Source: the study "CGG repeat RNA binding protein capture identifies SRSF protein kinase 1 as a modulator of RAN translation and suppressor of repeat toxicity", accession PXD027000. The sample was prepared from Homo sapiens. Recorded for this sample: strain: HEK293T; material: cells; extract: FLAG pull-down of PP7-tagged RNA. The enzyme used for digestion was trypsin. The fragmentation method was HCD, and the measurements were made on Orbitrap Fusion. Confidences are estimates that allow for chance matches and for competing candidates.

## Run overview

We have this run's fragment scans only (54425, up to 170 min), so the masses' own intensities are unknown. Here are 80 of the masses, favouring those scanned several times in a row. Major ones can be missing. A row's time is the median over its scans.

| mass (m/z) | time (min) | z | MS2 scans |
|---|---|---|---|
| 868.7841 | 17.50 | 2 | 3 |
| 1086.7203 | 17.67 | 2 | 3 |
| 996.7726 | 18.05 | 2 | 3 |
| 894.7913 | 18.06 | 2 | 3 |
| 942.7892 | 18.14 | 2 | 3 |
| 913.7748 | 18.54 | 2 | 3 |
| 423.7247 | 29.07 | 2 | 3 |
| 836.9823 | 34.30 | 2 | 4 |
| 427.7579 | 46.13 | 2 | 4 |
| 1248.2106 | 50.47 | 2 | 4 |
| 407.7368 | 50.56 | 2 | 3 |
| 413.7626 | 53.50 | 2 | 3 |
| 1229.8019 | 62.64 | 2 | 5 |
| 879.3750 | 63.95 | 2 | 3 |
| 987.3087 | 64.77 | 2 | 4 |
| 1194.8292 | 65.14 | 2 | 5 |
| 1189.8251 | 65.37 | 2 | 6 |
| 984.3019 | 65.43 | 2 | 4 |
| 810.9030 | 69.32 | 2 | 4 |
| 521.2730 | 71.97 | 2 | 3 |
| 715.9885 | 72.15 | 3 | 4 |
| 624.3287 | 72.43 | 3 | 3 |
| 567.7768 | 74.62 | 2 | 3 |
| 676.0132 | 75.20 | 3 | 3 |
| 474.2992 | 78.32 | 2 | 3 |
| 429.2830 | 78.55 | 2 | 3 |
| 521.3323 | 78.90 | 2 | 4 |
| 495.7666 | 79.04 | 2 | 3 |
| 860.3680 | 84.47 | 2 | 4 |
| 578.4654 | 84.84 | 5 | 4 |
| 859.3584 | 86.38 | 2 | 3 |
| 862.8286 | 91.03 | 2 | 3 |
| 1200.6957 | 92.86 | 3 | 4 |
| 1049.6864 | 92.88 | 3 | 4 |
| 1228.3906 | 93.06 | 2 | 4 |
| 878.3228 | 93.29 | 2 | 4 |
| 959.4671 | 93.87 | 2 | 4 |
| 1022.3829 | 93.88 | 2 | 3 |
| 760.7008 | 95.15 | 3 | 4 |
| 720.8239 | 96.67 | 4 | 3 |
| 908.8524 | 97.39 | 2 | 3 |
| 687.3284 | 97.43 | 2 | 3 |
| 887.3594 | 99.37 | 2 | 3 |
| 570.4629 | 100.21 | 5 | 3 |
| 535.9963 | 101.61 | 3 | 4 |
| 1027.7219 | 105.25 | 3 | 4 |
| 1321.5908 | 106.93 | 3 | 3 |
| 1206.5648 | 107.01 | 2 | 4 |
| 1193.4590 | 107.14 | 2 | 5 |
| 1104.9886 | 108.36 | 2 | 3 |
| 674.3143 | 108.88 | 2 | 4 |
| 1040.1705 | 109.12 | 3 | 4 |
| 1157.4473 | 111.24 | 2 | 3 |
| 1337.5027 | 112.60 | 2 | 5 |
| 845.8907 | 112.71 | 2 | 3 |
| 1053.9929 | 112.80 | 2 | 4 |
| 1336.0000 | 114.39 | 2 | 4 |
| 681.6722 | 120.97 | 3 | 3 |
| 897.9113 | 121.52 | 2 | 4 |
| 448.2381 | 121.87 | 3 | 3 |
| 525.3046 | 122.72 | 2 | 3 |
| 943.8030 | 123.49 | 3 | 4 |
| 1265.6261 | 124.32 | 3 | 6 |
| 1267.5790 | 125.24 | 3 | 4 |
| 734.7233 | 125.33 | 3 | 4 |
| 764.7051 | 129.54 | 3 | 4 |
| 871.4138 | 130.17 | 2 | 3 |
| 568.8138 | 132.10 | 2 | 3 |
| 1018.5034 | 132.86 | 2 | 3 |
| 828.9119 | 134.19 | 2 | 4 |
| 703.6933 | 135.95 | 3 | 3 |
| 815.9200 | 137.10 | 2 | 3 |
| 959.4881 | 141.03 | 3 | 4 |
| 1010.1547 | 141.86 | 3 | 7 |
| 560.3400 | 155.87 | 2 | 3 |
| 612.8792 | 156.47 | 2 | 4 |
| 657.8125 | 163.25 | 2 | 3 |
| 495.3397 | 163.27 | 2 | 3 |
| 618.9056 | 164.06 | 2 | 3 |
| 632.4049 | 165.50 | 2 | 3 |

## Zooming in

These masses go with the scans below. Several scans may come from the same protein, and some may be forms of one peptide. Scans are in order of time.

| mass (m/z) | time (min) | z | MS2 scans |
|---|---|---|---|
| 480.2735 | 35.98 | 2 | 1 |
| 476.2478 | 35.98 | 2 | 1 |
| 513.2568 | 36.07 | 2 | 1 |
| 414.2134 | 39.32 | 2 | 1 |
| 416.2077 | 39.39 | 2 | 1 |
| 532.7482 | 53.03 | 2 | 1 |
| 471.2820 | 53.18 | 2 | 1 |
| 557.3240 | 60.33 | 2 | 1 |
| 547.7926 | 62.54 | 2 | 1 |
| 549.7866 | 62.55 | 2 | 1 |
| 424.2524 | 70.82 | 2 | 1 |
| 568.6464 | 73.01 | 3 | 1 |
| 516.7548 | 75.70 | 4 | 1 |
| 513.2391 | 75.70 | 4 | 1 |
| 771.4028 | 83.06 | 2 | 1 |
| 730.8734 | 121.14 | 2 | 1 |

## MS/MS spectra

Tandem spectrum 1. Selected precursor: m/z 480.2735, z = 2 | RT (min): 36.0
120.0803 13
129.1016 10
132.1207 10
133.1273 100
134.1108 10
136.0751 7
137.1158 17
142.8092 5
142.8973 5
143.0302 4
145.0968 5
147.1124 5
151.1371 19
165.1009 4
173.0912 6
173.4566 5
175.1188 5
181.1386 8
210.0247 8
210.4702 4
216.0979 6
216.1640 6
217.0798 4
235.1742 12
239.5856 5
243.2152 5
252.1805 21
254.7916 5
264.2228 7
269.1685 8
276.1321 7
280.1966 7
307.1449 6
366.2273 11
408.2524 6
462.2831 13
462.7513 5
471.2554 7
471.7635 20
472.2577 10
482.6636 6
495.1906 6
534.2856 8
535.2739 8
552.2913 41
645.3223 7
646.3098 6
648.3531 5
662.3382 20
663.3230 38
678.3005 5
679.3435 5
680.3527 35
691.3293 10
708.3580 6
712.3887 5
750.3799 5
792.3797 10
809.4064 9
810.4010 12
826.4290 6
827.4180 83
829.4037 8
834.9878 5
Identified fragments: 151.1371: y1 +K[+4.0251] | 366.2273: y3 +NT | 552.2913: y5 +GE | 680.3527: y6 +Q | 827.4180: y7 +F | 280.1966: b2 +K[+4.0251]F | 408.2524: b3 +Q | 708.3580: b6 +GEN | 809.4064: b7 +T | 133.1273: y1-H2O | 134.1108: y1-NH3 | 534.2856: y5-H2O | 662.3382: y6-H2O | 663.3230: y6-NH3 | 691.3293: b6-NH3 | 792.3797: b7-NH3 | 471.7635: precursor-NH3++ | 216.0979: internal NT | 276.1321: internal FQ | 120.0803: immonium F
Suggested sequence: K[+4.0251]FQGENTK[+4.0251] (secure)

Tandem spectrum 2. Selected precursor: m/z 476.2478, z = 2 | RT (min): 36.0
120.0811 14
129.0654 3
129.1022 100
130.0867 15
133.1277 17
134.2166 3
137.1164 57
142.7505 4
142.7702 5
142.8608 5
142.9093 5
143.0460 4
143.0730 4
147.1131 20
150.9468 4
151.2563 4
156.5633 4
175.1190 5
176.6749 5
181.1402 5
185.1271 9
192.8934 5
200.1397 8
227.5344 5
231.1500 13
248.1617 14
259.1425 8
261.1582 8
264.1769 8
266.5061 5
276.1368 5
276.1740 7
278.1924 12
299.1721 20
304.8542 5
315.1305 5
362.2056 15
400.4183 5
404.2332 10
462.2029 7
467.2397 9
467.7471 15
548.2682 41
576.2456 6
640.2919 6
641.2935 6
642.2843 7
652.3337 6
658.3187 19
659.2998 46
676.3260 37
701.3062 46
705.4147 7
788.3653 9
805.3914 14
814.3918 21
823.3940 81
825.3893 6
Identified fragments: 147.1131: y1 +K | 248.1617: y2 +T | 362.2056: y3 +N | 548.2682: y5 +GE | 676.3260: y6 +Q | 823.3940: y7 +F | 276.1740: b2 +KF | 404.2332: b3 +Q | 805.3914: b7 | 129.1022: y1-H2O | 130.0867: y1-NH3 | 658.3187: y6-H2O | 659.2998: y6-NH3 | 259.1425: b2-NH3 | 788.3653: b7-NH3 | 467.2397: precursor-H2O++ | 276.1368: internal FQ | 315.1305: internal QGE | 462.2029: internal FQGE | 120.0811: immonium F
Suggested sequence: KFQGENTK (secure)

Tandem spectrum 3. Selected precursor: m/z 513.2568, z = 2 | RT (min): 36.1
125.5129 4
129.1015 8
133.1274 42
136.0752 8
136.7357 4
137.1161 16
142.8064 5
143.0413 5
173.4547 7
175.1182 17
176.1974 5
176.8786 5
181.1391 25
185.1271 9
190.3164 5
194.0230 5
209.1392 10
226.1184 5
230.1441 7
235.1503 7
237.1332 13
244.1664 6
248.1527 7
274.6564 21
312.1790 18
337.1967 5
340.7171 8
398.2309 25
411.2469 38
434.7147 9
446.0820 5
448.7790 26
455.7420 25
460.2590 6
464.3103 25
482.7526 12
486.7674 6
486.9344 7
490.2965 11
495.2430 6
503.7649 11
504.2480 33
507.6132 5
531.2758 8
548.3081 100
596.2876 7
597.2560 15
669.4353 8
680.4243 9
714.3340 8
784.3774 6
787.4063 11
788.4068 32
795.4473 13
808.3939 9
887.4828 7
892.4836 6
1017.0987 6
Identified fragments: 181.1391: y1 +R[+6.0201] | 312.1790: y2 +M | 411.2469: y3 +V | 548.3081: y4 +H | 274.6564: y4++ | 680.4243: y5 +K[+4.0251] | 340.7171: y5++ | 795.4473: y6 +D | 398.2309: y6++ | 455.7420: y7++ +D | 714.3340: b6 | 531.2758: y4-NH3 | 597.2560: b5-H2O | 504.2480: precursor-H2O++ | 209.1392: internal HV-CO | 237.1332: internal HV | 248.1527: internal DK[+4.0251]
Suggested sequence: DDDK[+4.0251]HVMR[+6.0201] (secure)

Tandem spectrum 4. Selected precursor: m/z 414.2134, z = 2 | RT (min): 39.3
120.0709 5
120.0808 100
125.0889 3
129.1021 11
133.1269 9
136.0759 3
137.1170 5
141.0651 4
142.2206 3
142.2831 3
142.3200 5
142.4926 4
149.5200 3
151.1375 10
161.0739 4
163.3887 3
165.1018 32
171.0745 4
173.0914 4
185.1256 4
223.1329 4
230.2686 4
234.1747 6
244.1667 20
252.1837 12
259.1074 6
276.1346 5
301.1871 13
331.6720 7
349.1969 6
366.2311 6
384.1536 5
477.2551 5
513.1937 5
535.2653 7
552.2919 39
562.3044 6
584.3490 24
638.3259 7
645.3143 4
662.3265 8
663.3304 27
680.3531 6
Against scan 1, this peptide measures about 132.12 Da lighter. The peaks in common include that scan's y1, y3, y5 and y6. Shifted by that mass: that scan's b3 to 276.1346 (b2 here).
Identified fragments: 151.1375: y1 +K[+4.0251] | 252.1837: y2 +T | 366.2311: y3 +N | 552.2919: y5 +GE | 680.3531: y6 +Q | 276.1346: b2 +FQ | 133.1269: y1-H2O | 234.1747: y2-H2O | 349.1969: y3-NH3 | 477.2551: y4-H2O | 535.2653: y5-NH3 | 663.3304: y6-NH3 | 331.6720: y6-H2O++ | 259.1074: b2-NH3 | 120.0808: immonium F
Suggested sequence: FQGENTK[+4.0251] (secure)

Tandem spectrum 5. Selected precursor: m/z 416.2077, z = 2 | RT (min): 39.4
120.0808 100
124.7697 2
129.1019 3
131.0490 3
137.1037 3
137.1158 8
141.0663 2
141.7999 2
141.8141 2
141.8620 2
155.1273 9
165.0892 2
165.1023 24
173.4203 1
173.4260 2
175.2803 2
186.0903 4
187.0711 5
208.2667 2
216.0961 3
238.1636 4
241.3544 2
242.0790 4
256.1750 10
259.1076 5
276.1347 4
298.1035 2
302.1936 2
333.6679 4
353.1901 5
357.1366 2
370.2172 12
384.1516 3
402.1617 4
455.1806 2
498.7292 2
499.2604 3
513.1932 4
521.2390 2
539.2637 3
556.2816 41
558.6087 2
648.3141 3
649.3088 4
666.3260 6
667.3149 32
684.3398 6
Relative to scan 4, this peptide measures about 3.99 Da heavier. Recurring here: scan 4's b2. Moved by the same mass: scan 4's y1 to 155.1273, y2 to 256.1750, y3 to 370.2172, y5 to 556.2816, y6 to 684.3398.
Identified fragments: 155.1273: y1 +K[+8.0142] | 256.1750: y2 +T | 370.2172: y3 +N | 499.2604: y4 +E | 556.2816: y5 +G | 684.3398: y6 +Q | 276.1347: b2 +FQ | 137.1158: y1-H2O | 238.1636: y2-H2O | 353.1901: y3-NH3 | 666.3260: y6-H2O | 667.3149: y6-NH3 | 333.6679: y6-H2O++ | 259.1076: b2-NH3 | 187.0711: internal GE | 216.0961: internal NT | 402.1617: internal GENT | 120.0808: immonium F
Suggested sequence: FQGENTK[+8.0142] (secure)

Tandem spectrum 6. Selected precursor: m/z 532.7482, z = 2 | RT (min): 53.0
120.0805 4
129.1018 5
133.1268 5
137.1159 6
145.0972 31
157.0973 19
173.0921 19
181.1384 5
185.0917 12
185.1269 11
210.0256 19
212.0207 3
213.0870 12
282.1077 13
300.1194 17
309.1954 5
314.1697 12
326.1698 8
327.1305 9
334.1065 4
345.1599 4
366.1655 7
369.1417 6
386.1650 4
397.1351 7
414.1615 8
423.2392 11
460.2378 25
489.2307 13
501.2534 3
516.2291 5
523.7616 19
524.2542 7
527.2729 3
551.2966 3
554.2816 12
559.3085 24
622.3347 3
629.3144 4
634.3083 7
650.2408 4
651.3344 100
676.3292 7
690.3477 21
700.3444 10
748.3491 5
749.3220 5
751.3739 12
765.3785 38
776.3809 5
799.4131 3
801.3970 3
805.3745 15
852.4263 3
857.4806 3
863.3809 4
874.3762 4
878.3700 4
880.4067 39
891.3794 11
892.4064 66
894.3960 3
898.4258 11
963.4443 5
Identified fragments: 181.1384: y1 +R[+6.0201] | 309.1954: y2 +Q | 423.2392: y3 +N | 554.2816: y4 +M | 651.3344: y5 +P | 326.1698: y5++ | 765.3785: y6 +N | 880.4067: y7 +D | 489.2307: y8++ +P | 185.0917: b2 +SP | 300.1194: b3 +D | 414.1615: b4 +N | 634.3083: y5-NH3 | 748.3491: y6-NH3 | 863.3809: y7-NH3 | 282.1077: b3-H2O | 397.1351: b4-NH3 | 157.0973: a2 | 386.1650: a4 | 213.0870: internal PD | 327.1305: internal PDN
Suggested sequence: SPDNPMNQR[+6.0201] (secure)

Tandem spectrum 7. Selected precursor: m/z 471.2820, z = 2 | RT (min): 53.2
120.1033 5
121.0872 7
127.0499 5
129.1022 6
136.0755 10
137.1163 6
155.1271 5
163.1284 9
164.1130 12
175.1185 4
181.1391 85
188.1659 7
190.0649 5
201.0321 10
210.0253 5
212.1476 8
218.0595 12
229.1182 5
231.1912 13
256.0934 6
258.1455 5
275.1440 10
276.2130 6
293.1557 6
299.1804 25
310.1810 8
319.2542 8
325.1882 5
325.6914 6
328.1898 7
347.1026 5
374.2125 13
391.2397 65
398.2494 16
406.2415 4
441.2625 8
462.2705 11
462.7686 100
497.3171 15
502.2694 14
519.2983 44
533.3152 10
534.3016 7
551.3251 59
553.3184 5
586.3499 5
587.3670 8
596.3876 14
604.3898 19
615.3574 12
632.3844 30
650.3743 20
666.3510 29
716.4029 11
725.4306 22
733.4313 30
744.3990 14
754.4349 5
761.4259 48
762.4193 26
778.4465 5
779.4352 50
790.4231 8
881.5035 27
Identified fragments: 181.1391: y1 +R[+6.0201] | 310.1810: y2 +E | 551.3251: y4 +QL | 666.3510: y5 +D | 779.4352: y6 +L | 276.2130: b2 +R[+6.0201]L | 391.2397: b3 +D | 519.2983: b4 +Q | 632.3844: b5 +L | 761.4259: b6 +E | 163.1284: y1-H2O | 164.1130: y1-NH3 | 293.1557: y2-NH3 | 406.2415: y3-NH3 | 533.3152: y4-H2O | 534.3016: y4-NH3 | 374.2125: b3-NH3 | 502.2694: b4-NH3 | 615.3574: b5-NH3 | 744.3990: b6-NH3 | 604.3898: a5 | 733.4313: a6 | 462.7686: precursor-NH3++ | 229.1182: internal LD
Suggested sequence: R[+6.0201]LDQLER[+6.0201] (secure)

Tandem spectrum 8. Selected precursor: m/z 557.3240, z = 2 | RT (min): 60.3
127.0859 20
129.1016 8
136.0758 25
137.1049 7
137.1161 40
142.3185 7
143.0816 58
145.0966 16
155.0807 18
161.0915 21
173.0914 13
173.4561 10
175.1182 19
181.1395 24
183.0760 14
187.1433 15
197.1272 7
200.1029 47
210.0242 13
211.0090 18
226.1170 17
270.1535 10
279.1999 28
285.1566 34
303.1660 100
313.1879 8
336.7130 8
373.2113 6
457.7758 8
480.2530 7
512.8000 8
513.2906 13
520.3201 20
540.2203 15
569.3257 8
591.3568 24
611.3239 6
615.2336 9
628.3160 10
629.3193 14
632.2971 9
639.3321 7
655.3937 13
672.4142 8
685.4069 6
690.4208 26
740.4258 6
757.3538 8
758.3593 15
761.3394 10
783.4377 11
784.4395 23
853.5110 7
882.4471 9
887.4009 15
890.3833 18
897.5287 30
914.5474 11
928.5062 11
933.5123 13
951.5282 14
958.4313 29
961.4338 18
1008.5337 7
Identified fragments: 181.1395: y1 +R[+6.0201] | 279.1999: y4++ +TLR[+6.0201] | 672.4142: y5 +D | 336.7130: y5++ | 914.5474: y7 +IE | 457.7758: y7++ | 200.1029: b2 +AQ | 313.1879: b3 +I | 933.5123: b8 | 655.3937: y5-NH3 | 784.4395: y6-NH3 | 897.5287: y7-NH3 | 512.8000: y8-H2O++ | 513.2906: y8-NH3++ | 183.0760: b2-NH3
Suggested sequence: AQIEDTLR[+6.0201]R[+6.0201] (secure)

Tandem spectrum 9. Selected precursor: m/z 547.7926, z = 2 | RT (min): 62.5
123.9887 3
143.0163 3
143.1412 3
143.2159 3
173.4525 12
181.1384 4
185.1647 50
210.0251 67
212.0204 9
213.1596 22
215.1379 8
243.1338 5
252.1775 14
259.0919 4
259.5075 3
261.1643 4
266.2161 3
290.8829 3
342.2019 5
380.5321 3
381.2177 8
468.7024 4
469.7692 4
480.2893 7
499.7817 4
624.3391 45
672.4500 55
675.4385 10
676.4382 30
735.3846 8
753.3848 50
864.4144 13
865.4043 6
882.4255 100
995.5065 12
Identified fragments: 181.1384: y1 +R[+6.0201] | 252.1775: y2 +A | 381.2177: y3 +E | 480.2893: y4 +V | 624.3391: y6 +GS | 753.3848: y7 +E | 882.4255: y8 +E | 995.5065: y9 +L | 213.1596: b2 +VL | 342.2019: b3 +E | 864.4144: y8-H2O | 865.4043: y8-NH3 | 185.1647: a2 | 215.1379: internal LE-CO | 243.1338: internal LE | 259.0919: internal EE
Suggested sequence: VLEEGSVEAR[+6.0201] (secure)

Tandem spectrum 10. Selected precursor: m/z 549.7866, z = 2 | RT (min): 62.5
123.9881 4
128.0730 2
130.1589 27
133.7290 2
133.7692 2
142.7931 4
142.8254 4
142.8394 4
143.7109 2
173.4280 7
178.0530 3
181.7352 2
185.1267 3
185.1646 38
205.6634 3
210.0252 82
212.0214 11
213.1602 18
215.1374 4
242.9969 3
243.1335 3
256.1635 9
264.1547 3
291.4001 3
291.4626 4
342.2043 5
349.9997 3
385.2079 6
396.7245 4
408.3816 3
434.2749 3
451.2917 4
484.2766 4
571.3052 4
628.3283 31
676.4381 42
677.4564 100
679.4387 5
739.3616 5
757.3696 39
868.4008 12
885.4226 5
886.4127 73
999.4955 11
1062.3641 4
Against scan 9, the neutral mass is about 3.99 Da heavier. The peaks in common include that scan's b2 and b3. Moved by the same mass: that scan's y1 to 185.1267, y2 to 256.1635, y3 to 385.2079, y4 to 484.2766, y6 to 628.3283.
Identified fragments: 185.1267: y1 +R[+10.0083] | 256.1635: y2 +A | 385.2079: y3 +E | 484.2766: y4 +V | 571.3052: y5 +S | 628.3283: y6 +G | 757.3696: y7 +E | 886.4127: y8 +E | 999.4955: y9 +L | 213.1602: b2 +VL | 342.2043: b3 +E | 739.3616: y7-H2O | 868.4008: y8-H2O | 185.1646: a2 | 215.1374: internal LE-CO | 243.1335: internal LE
Suggested sequence: VLEEGSVEAR[+10.0083] (secure)

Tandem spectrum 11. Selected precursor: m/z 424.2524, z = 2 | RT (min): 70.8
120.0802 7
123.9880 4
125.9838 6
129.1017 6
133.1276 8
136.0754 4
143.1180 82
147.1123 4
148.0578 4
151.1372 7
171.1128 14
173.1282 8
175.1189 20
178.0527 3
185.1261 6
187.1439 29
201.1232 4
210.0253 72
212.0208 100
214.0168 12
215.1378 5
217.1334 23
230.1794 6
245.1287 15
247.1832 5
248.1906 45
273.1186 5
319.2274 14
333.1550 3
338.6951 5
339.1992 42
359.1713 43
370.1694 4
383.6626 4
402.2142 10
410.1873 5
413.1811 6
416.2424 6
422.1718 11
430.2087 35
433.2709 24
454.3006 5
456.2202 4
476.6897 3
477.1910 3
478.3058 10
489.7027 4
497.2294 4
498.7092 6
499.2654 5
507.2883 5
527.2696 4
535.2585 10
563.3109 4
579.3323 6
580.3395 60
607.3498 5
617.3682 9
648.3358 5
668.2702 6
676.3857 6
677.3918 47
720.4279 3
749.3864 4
Identified fragments: 151.1372: y1 +K[+4.0251] | 248.1906: y2 +P | 319.2274: y3 +A | 433.2709: y4 +N | 580.3395: y5 +F | 677.3918: y6 +P | 339.1992: y6++ | 171.1128: b2 +AV | 133.1276: y1-H2O | 230.1794: y2-H2O | 416.2424: y4-NH3 | 563.3109: y5-NH3 | 143.1180: a2 | 333.1550: internal FNA | 359.1713: internal PFN | 430.2087: internal PFNA | 120.0802: immonium F
Suggested sequence: AVPFNAPK[+4.0251] (secure)

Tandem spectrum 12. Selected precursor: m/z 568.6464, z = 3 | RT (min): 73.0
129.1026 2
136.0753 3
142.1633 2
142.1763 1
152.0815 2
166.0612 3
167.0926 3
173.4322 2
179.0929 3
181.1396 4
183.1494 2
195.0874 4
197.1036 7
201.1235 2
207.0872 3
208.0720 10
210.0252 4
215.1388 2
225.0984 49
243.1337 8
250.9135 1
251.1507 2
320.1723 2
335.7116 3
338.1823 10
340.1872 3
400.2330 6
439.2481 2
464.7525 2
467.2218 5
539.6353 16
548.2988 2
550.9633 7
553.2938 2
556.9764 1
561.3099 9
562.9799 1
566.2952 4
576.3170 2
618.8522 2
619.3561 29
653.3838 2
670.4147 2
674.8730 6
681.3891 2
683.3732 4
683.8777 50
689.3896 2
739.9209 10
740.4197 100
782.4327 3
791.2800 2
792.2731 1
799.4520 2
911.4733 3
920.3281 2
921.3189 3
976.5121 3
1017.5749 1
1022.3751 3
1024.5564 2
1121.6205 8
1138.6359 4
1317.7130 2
Identified fragments: 181.1396: y1 +R[+6.0201] | 670.4147: y5 | 335.7116: y5++ | 799.4520: y6 +E | 400.2330: y6++ | 464.7525: y7++ +E | 1138.6359: y9 +PL | 619.3561: y10++ +V | 683.8777: y11++ +E | 740.4197: y12++ +L | 539.6353: y13+++ +H | 225.0984: b2 +SH | 338.1823: b3 +L | 467.2218: b4 +E | 566.2952: b5 +V | 653.3838: y5-NH3 | 782.4327: y6-NH3 | 911.4733: y7-NH3 | 1024.5564: y8-NH3 | 1121.6205: y9-NH3 | 561.3099: y9-NH3++ | 674.8730: y11-H2O++ | 207.0872: b2-H2O | 320.1723: b3-H2O | 197.1036: a2 | 215.1388: internal LE-CO | 243.1337: internal LE | 251.1507: internal HL | 340.1872: internal PLE
Suggested sequence: SHLEVPLEENVNR[+6.0201]R[+6.0201] (secure)

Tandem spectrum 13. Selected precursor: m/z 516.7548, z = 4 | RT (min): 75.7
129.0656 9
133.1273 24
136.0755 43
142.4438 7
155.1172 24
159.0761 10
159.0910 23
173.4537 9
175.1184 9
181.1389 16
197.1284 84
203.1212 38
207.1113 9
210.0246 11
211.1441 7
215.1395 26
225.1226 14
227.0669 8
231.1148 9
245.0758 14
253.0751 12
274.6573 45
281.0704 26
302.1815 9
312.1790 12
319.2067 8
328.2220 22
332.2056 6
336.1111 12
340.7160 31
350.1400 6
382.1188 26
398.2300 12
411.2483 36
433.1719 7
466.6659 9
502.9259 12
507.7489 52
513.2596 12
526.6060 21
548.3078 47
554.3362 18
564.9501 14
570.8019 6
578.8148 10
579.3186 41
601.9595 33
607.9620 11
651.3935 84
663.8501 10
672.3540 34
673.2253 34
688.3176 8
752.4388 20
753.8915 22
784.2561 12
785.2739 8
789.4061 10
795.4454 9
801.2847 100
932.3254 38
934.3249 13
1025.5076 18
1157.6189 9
Against scan 3, the neutral mass is about 1038.49 Da heavier. Recurring here: that scan's y1, y2, y3, y4, y4++, y5++, y6 and y6++.
Identified fragments: 181.1389: y1 +R[+6.0201] | 312.1790: y2 +M | 411.2483: y3 +V | 548.3078: y4 +H | 274.6573: y4++ | 340.7160: y5++ +K[+4.0251] | 795.4454: y6 +D | 398.2300: y6++ | 1025.5076: y8 +DD | 513.2596: y8++ | 1157.6189: y9 +K[+4.0251] | 579.3186: y9++ | 672.3540: y10++ +W | 753.8915: y11++ +Y | 502.9259: y11+++ | 789.4061: y12++ +A | 526.6060: y12+++ | 564.9501: y13+++ +D | 607.9620: y14+++ +E | 332.2056: y5-NH3++ | 570.8019: y9-NH3++ | 663.8501: y10-NH3++ | 225.1226: b2-H2O | 215.1395: a2 | 136.0755: immonium Y | 159.0910: immonium W
Suggested sequence: ELEDAYWK[+4.0251]DDDK[+4.0251]HVMR[+6.0201] (secure)

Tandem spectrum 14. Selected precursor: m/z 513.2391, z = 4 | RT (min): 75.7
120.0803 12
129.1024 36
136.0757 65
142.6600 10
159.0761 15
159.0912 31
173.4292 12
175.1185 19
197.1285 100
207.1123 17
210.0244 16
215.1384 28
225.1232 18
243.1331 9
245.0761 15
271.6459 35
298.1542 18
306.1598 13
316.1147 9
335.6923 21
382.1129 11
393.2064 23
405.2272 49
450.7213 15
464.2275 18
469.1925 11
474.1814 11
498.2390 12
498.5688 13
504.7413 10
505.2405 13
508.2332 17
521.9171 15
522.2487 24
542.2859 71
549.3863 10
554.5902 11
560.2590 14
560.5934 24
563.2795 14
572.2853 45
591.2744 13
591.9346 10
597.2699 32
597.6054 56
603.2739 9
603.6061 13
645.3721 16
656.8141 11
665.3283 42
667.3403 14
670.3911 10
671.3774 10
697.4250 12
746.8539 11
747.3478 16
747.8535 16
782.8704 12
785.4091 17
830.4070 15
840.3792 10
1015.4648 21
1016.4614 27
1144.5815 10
Compared with scan 13, the neutral mass is about 14.06 Da lighter. Shifted by that mass, divided by the ion's charge: that scan's y9++ to 572.2853, y10++ to 665.3283, y11++ to 746.8539, y11+++ to 498.2390, y12+++ to 521.9171.
Identified fragments: 175.1185: y1 +R | 306.1598: y2 +M | 405.2272: y3 +V | 542.2859: y4 +H | 271.6459: y4++ | 670.3911: y5 +K | 335.6923: y5++ | 785.4091: y6 +D | 393.2064: y6++ | 450.7213: y7++ +D | 1015.4648: y8 +D | 508.2332: y8++ | 572.2853: y9++ +K | 665.3283: y10++ +W | 746.8539: y11++ +Y | 498.2390: y11+++ | 521.9171: y12+++ +A | 560.2590: y13+++ +D | 603.2739: y14+++ +E | 243.1331: b2 +EL | 563.2795: y9-H2O++ | 656.8141: y10-NH3++ | 225.1232: b2-H2O | 469.1925: b4-H2O | 215.1384: a2 | 245.0761: internal ED | 316.1147: internal EDA | 474.1814: internal KDDD | 136.0757: immonium Y | 159.0912: immonium W | 498.5688: y11+++ M+1 | 522.2487: y12+++ M+1 | 560.5934: y13+++ M+1 | 603.6061: y14+++ M+1
Suggested sequence: ELEDAYWKDDDKHVMR (secure)

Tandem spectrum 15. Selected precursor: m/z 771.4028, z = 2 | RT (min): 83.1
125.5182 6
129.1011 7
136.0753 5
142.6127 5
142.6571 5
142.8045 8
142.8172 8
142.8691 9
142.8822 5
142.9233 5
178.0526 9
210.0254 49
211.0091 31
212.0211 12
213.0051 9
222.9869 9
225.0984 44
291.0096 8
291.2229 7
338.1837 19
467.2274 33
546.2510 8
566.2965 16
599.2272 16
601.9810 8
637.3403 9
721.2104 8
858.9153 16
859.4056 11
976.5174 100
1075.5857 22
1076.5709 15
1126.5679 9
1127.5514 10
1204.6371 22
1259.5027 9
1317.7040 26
Against scan 12, the neutral mass is about 162.13 Da lighter. Recurring here: scan 12's b2, b3, b4 and b5. Shifted by that mass: that scan's y6 to 637.3403 (y5 here), y9 to 976.5174 (y8 here).
Identified fragments: 637.3403: y5 | 976.5174: y8 +PLE | 1075.5857: y9 +V | 1204.6371: y10 +E | 1317.7040: y11 +L | 225.0984: b2 +SH | 338.1837: b3 +L | 467.2274: b4 +E | 566.2965: b5 +V
Suggested sequence: SHLEVPLEENVNR[+6.0201] (probable)

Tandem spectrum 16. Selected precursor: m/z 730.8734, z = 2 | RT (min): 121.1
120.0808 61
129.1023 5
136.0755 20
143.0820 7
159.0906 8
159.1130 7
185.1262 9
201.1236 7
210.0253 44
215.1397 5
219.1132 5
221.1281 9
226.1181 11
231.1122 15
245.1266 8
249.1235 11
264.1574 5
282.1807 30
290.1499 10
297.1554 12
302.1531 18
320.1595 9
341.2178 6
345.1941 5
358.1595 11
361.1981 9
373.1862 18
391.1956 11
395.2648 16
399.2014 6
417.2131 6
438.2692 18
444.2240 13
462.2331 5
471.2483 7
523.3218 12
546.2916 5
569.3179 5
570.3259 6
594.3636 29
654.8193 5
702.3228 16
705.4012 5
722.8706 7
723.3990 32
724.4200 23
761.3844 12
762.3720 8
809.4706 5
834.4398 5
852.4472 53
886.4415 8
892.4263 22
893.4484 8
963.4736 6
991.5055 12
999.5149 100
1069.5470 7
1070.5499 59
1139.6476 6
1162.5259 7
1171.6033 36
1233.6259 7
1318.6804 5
Identified fragments: 185.1262: y1 +R[+10.0083] | 282.1807: y2 +P | 395.2648: y3 +L | 523.3218: y4 +Q | 594.3636: y5 +A | 723.3990: y6 +E | 852.4472: y7 +E | 999.5149: y8 +F | 1070.5499: y9 +A | 1171.6033: y10 +T | 1318.6804: y11 +F | 143.0820: b2 +AA | 290.1499: b3 +F | 391.1956: b4 +T | 462.2331: b5 +A | 705.4012: y6-H2O | 834.4398: y7-H2O | 373.1862: b4-H2O | 444.2240: b5-H2O | 1162.5259: b11-NH3 | 219.1132: internal AF | 221.1281: internal FT-CO | 231.1122: internal FT-H2O | 249.1235: internal FT | 302.1531: internal AFT-H2O | 320.1595: internal AFT | 120.0808: immonium F
Suggested sequence: AAFTAFEEAQLPR[+10.0083] (secure)

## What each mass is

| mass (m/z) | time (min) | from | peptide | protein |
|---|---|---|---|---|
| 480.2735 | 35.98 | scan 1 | K[+4.0251]FQGENTK[+4.0251] | CCDC124 |
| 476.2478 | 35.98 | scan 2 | KFQGENTK | CCDC124 |
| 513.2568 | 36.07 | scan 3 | DDDK[+4.0251]HVMR[+6.0201] | CCDC124 |
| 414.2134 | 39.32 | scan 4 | FQGENTK[+4.0251] | CCDC124 |
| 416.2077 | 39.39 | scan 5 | FQGENTK[+8.0142] | CCDC124 |
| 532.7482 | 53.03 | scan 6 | SPDNPMNQR[+6.0201] | CCDC124 |
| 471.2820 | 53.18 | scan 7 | R[+6.0201]LDQLER[+6.0201] | CCDC124 |
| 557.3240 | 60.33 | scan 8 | AQIEDTLR[+6.0201]R[+6.0201] | CCDC124 |
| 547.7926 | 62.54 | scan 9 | VLEEGSVEAR[+6.0201] | CCDC124 |
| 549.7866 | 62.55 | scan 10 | VLEEGSVEAR[+10.0083] | CCDC124 |
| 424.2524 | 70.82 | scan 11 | AVPFNAPK[+4.0251] | CCDC124 |
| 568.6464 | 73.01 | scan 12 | SHLEVPLEENVNR[+6.0201]R[+6.0201] | CCDC124 |
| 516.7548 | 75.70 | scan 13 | ELEDAYWK[+4.0251]DDDK[+4.0251]HVMR[+6.0201] | CCDC124 |
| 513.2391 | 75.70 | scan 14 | ELEDAYWKDDDKHVMR | CCDC124 |
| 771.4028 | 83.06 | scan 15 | SHLEVPLEENVNR[+6.0201] | CCDC124 |
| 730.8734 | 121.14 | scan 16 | AAFTAFEEAQLPR[+10.0083] | CCDC124 |

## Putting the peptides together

- Scans 1, 2, 3, 4, 5, 6, 7, 8, 9, 10, 11, 12, 13, 14, 15 and 16: 12 peptides of Coiled-coil domain-containing protein 124 (CCDC124, Q96CT7). These scans cover residues 4-11, 33-48, 60-66, 98-106, 122-145, 171-183 and 207-223 of its 223 residues.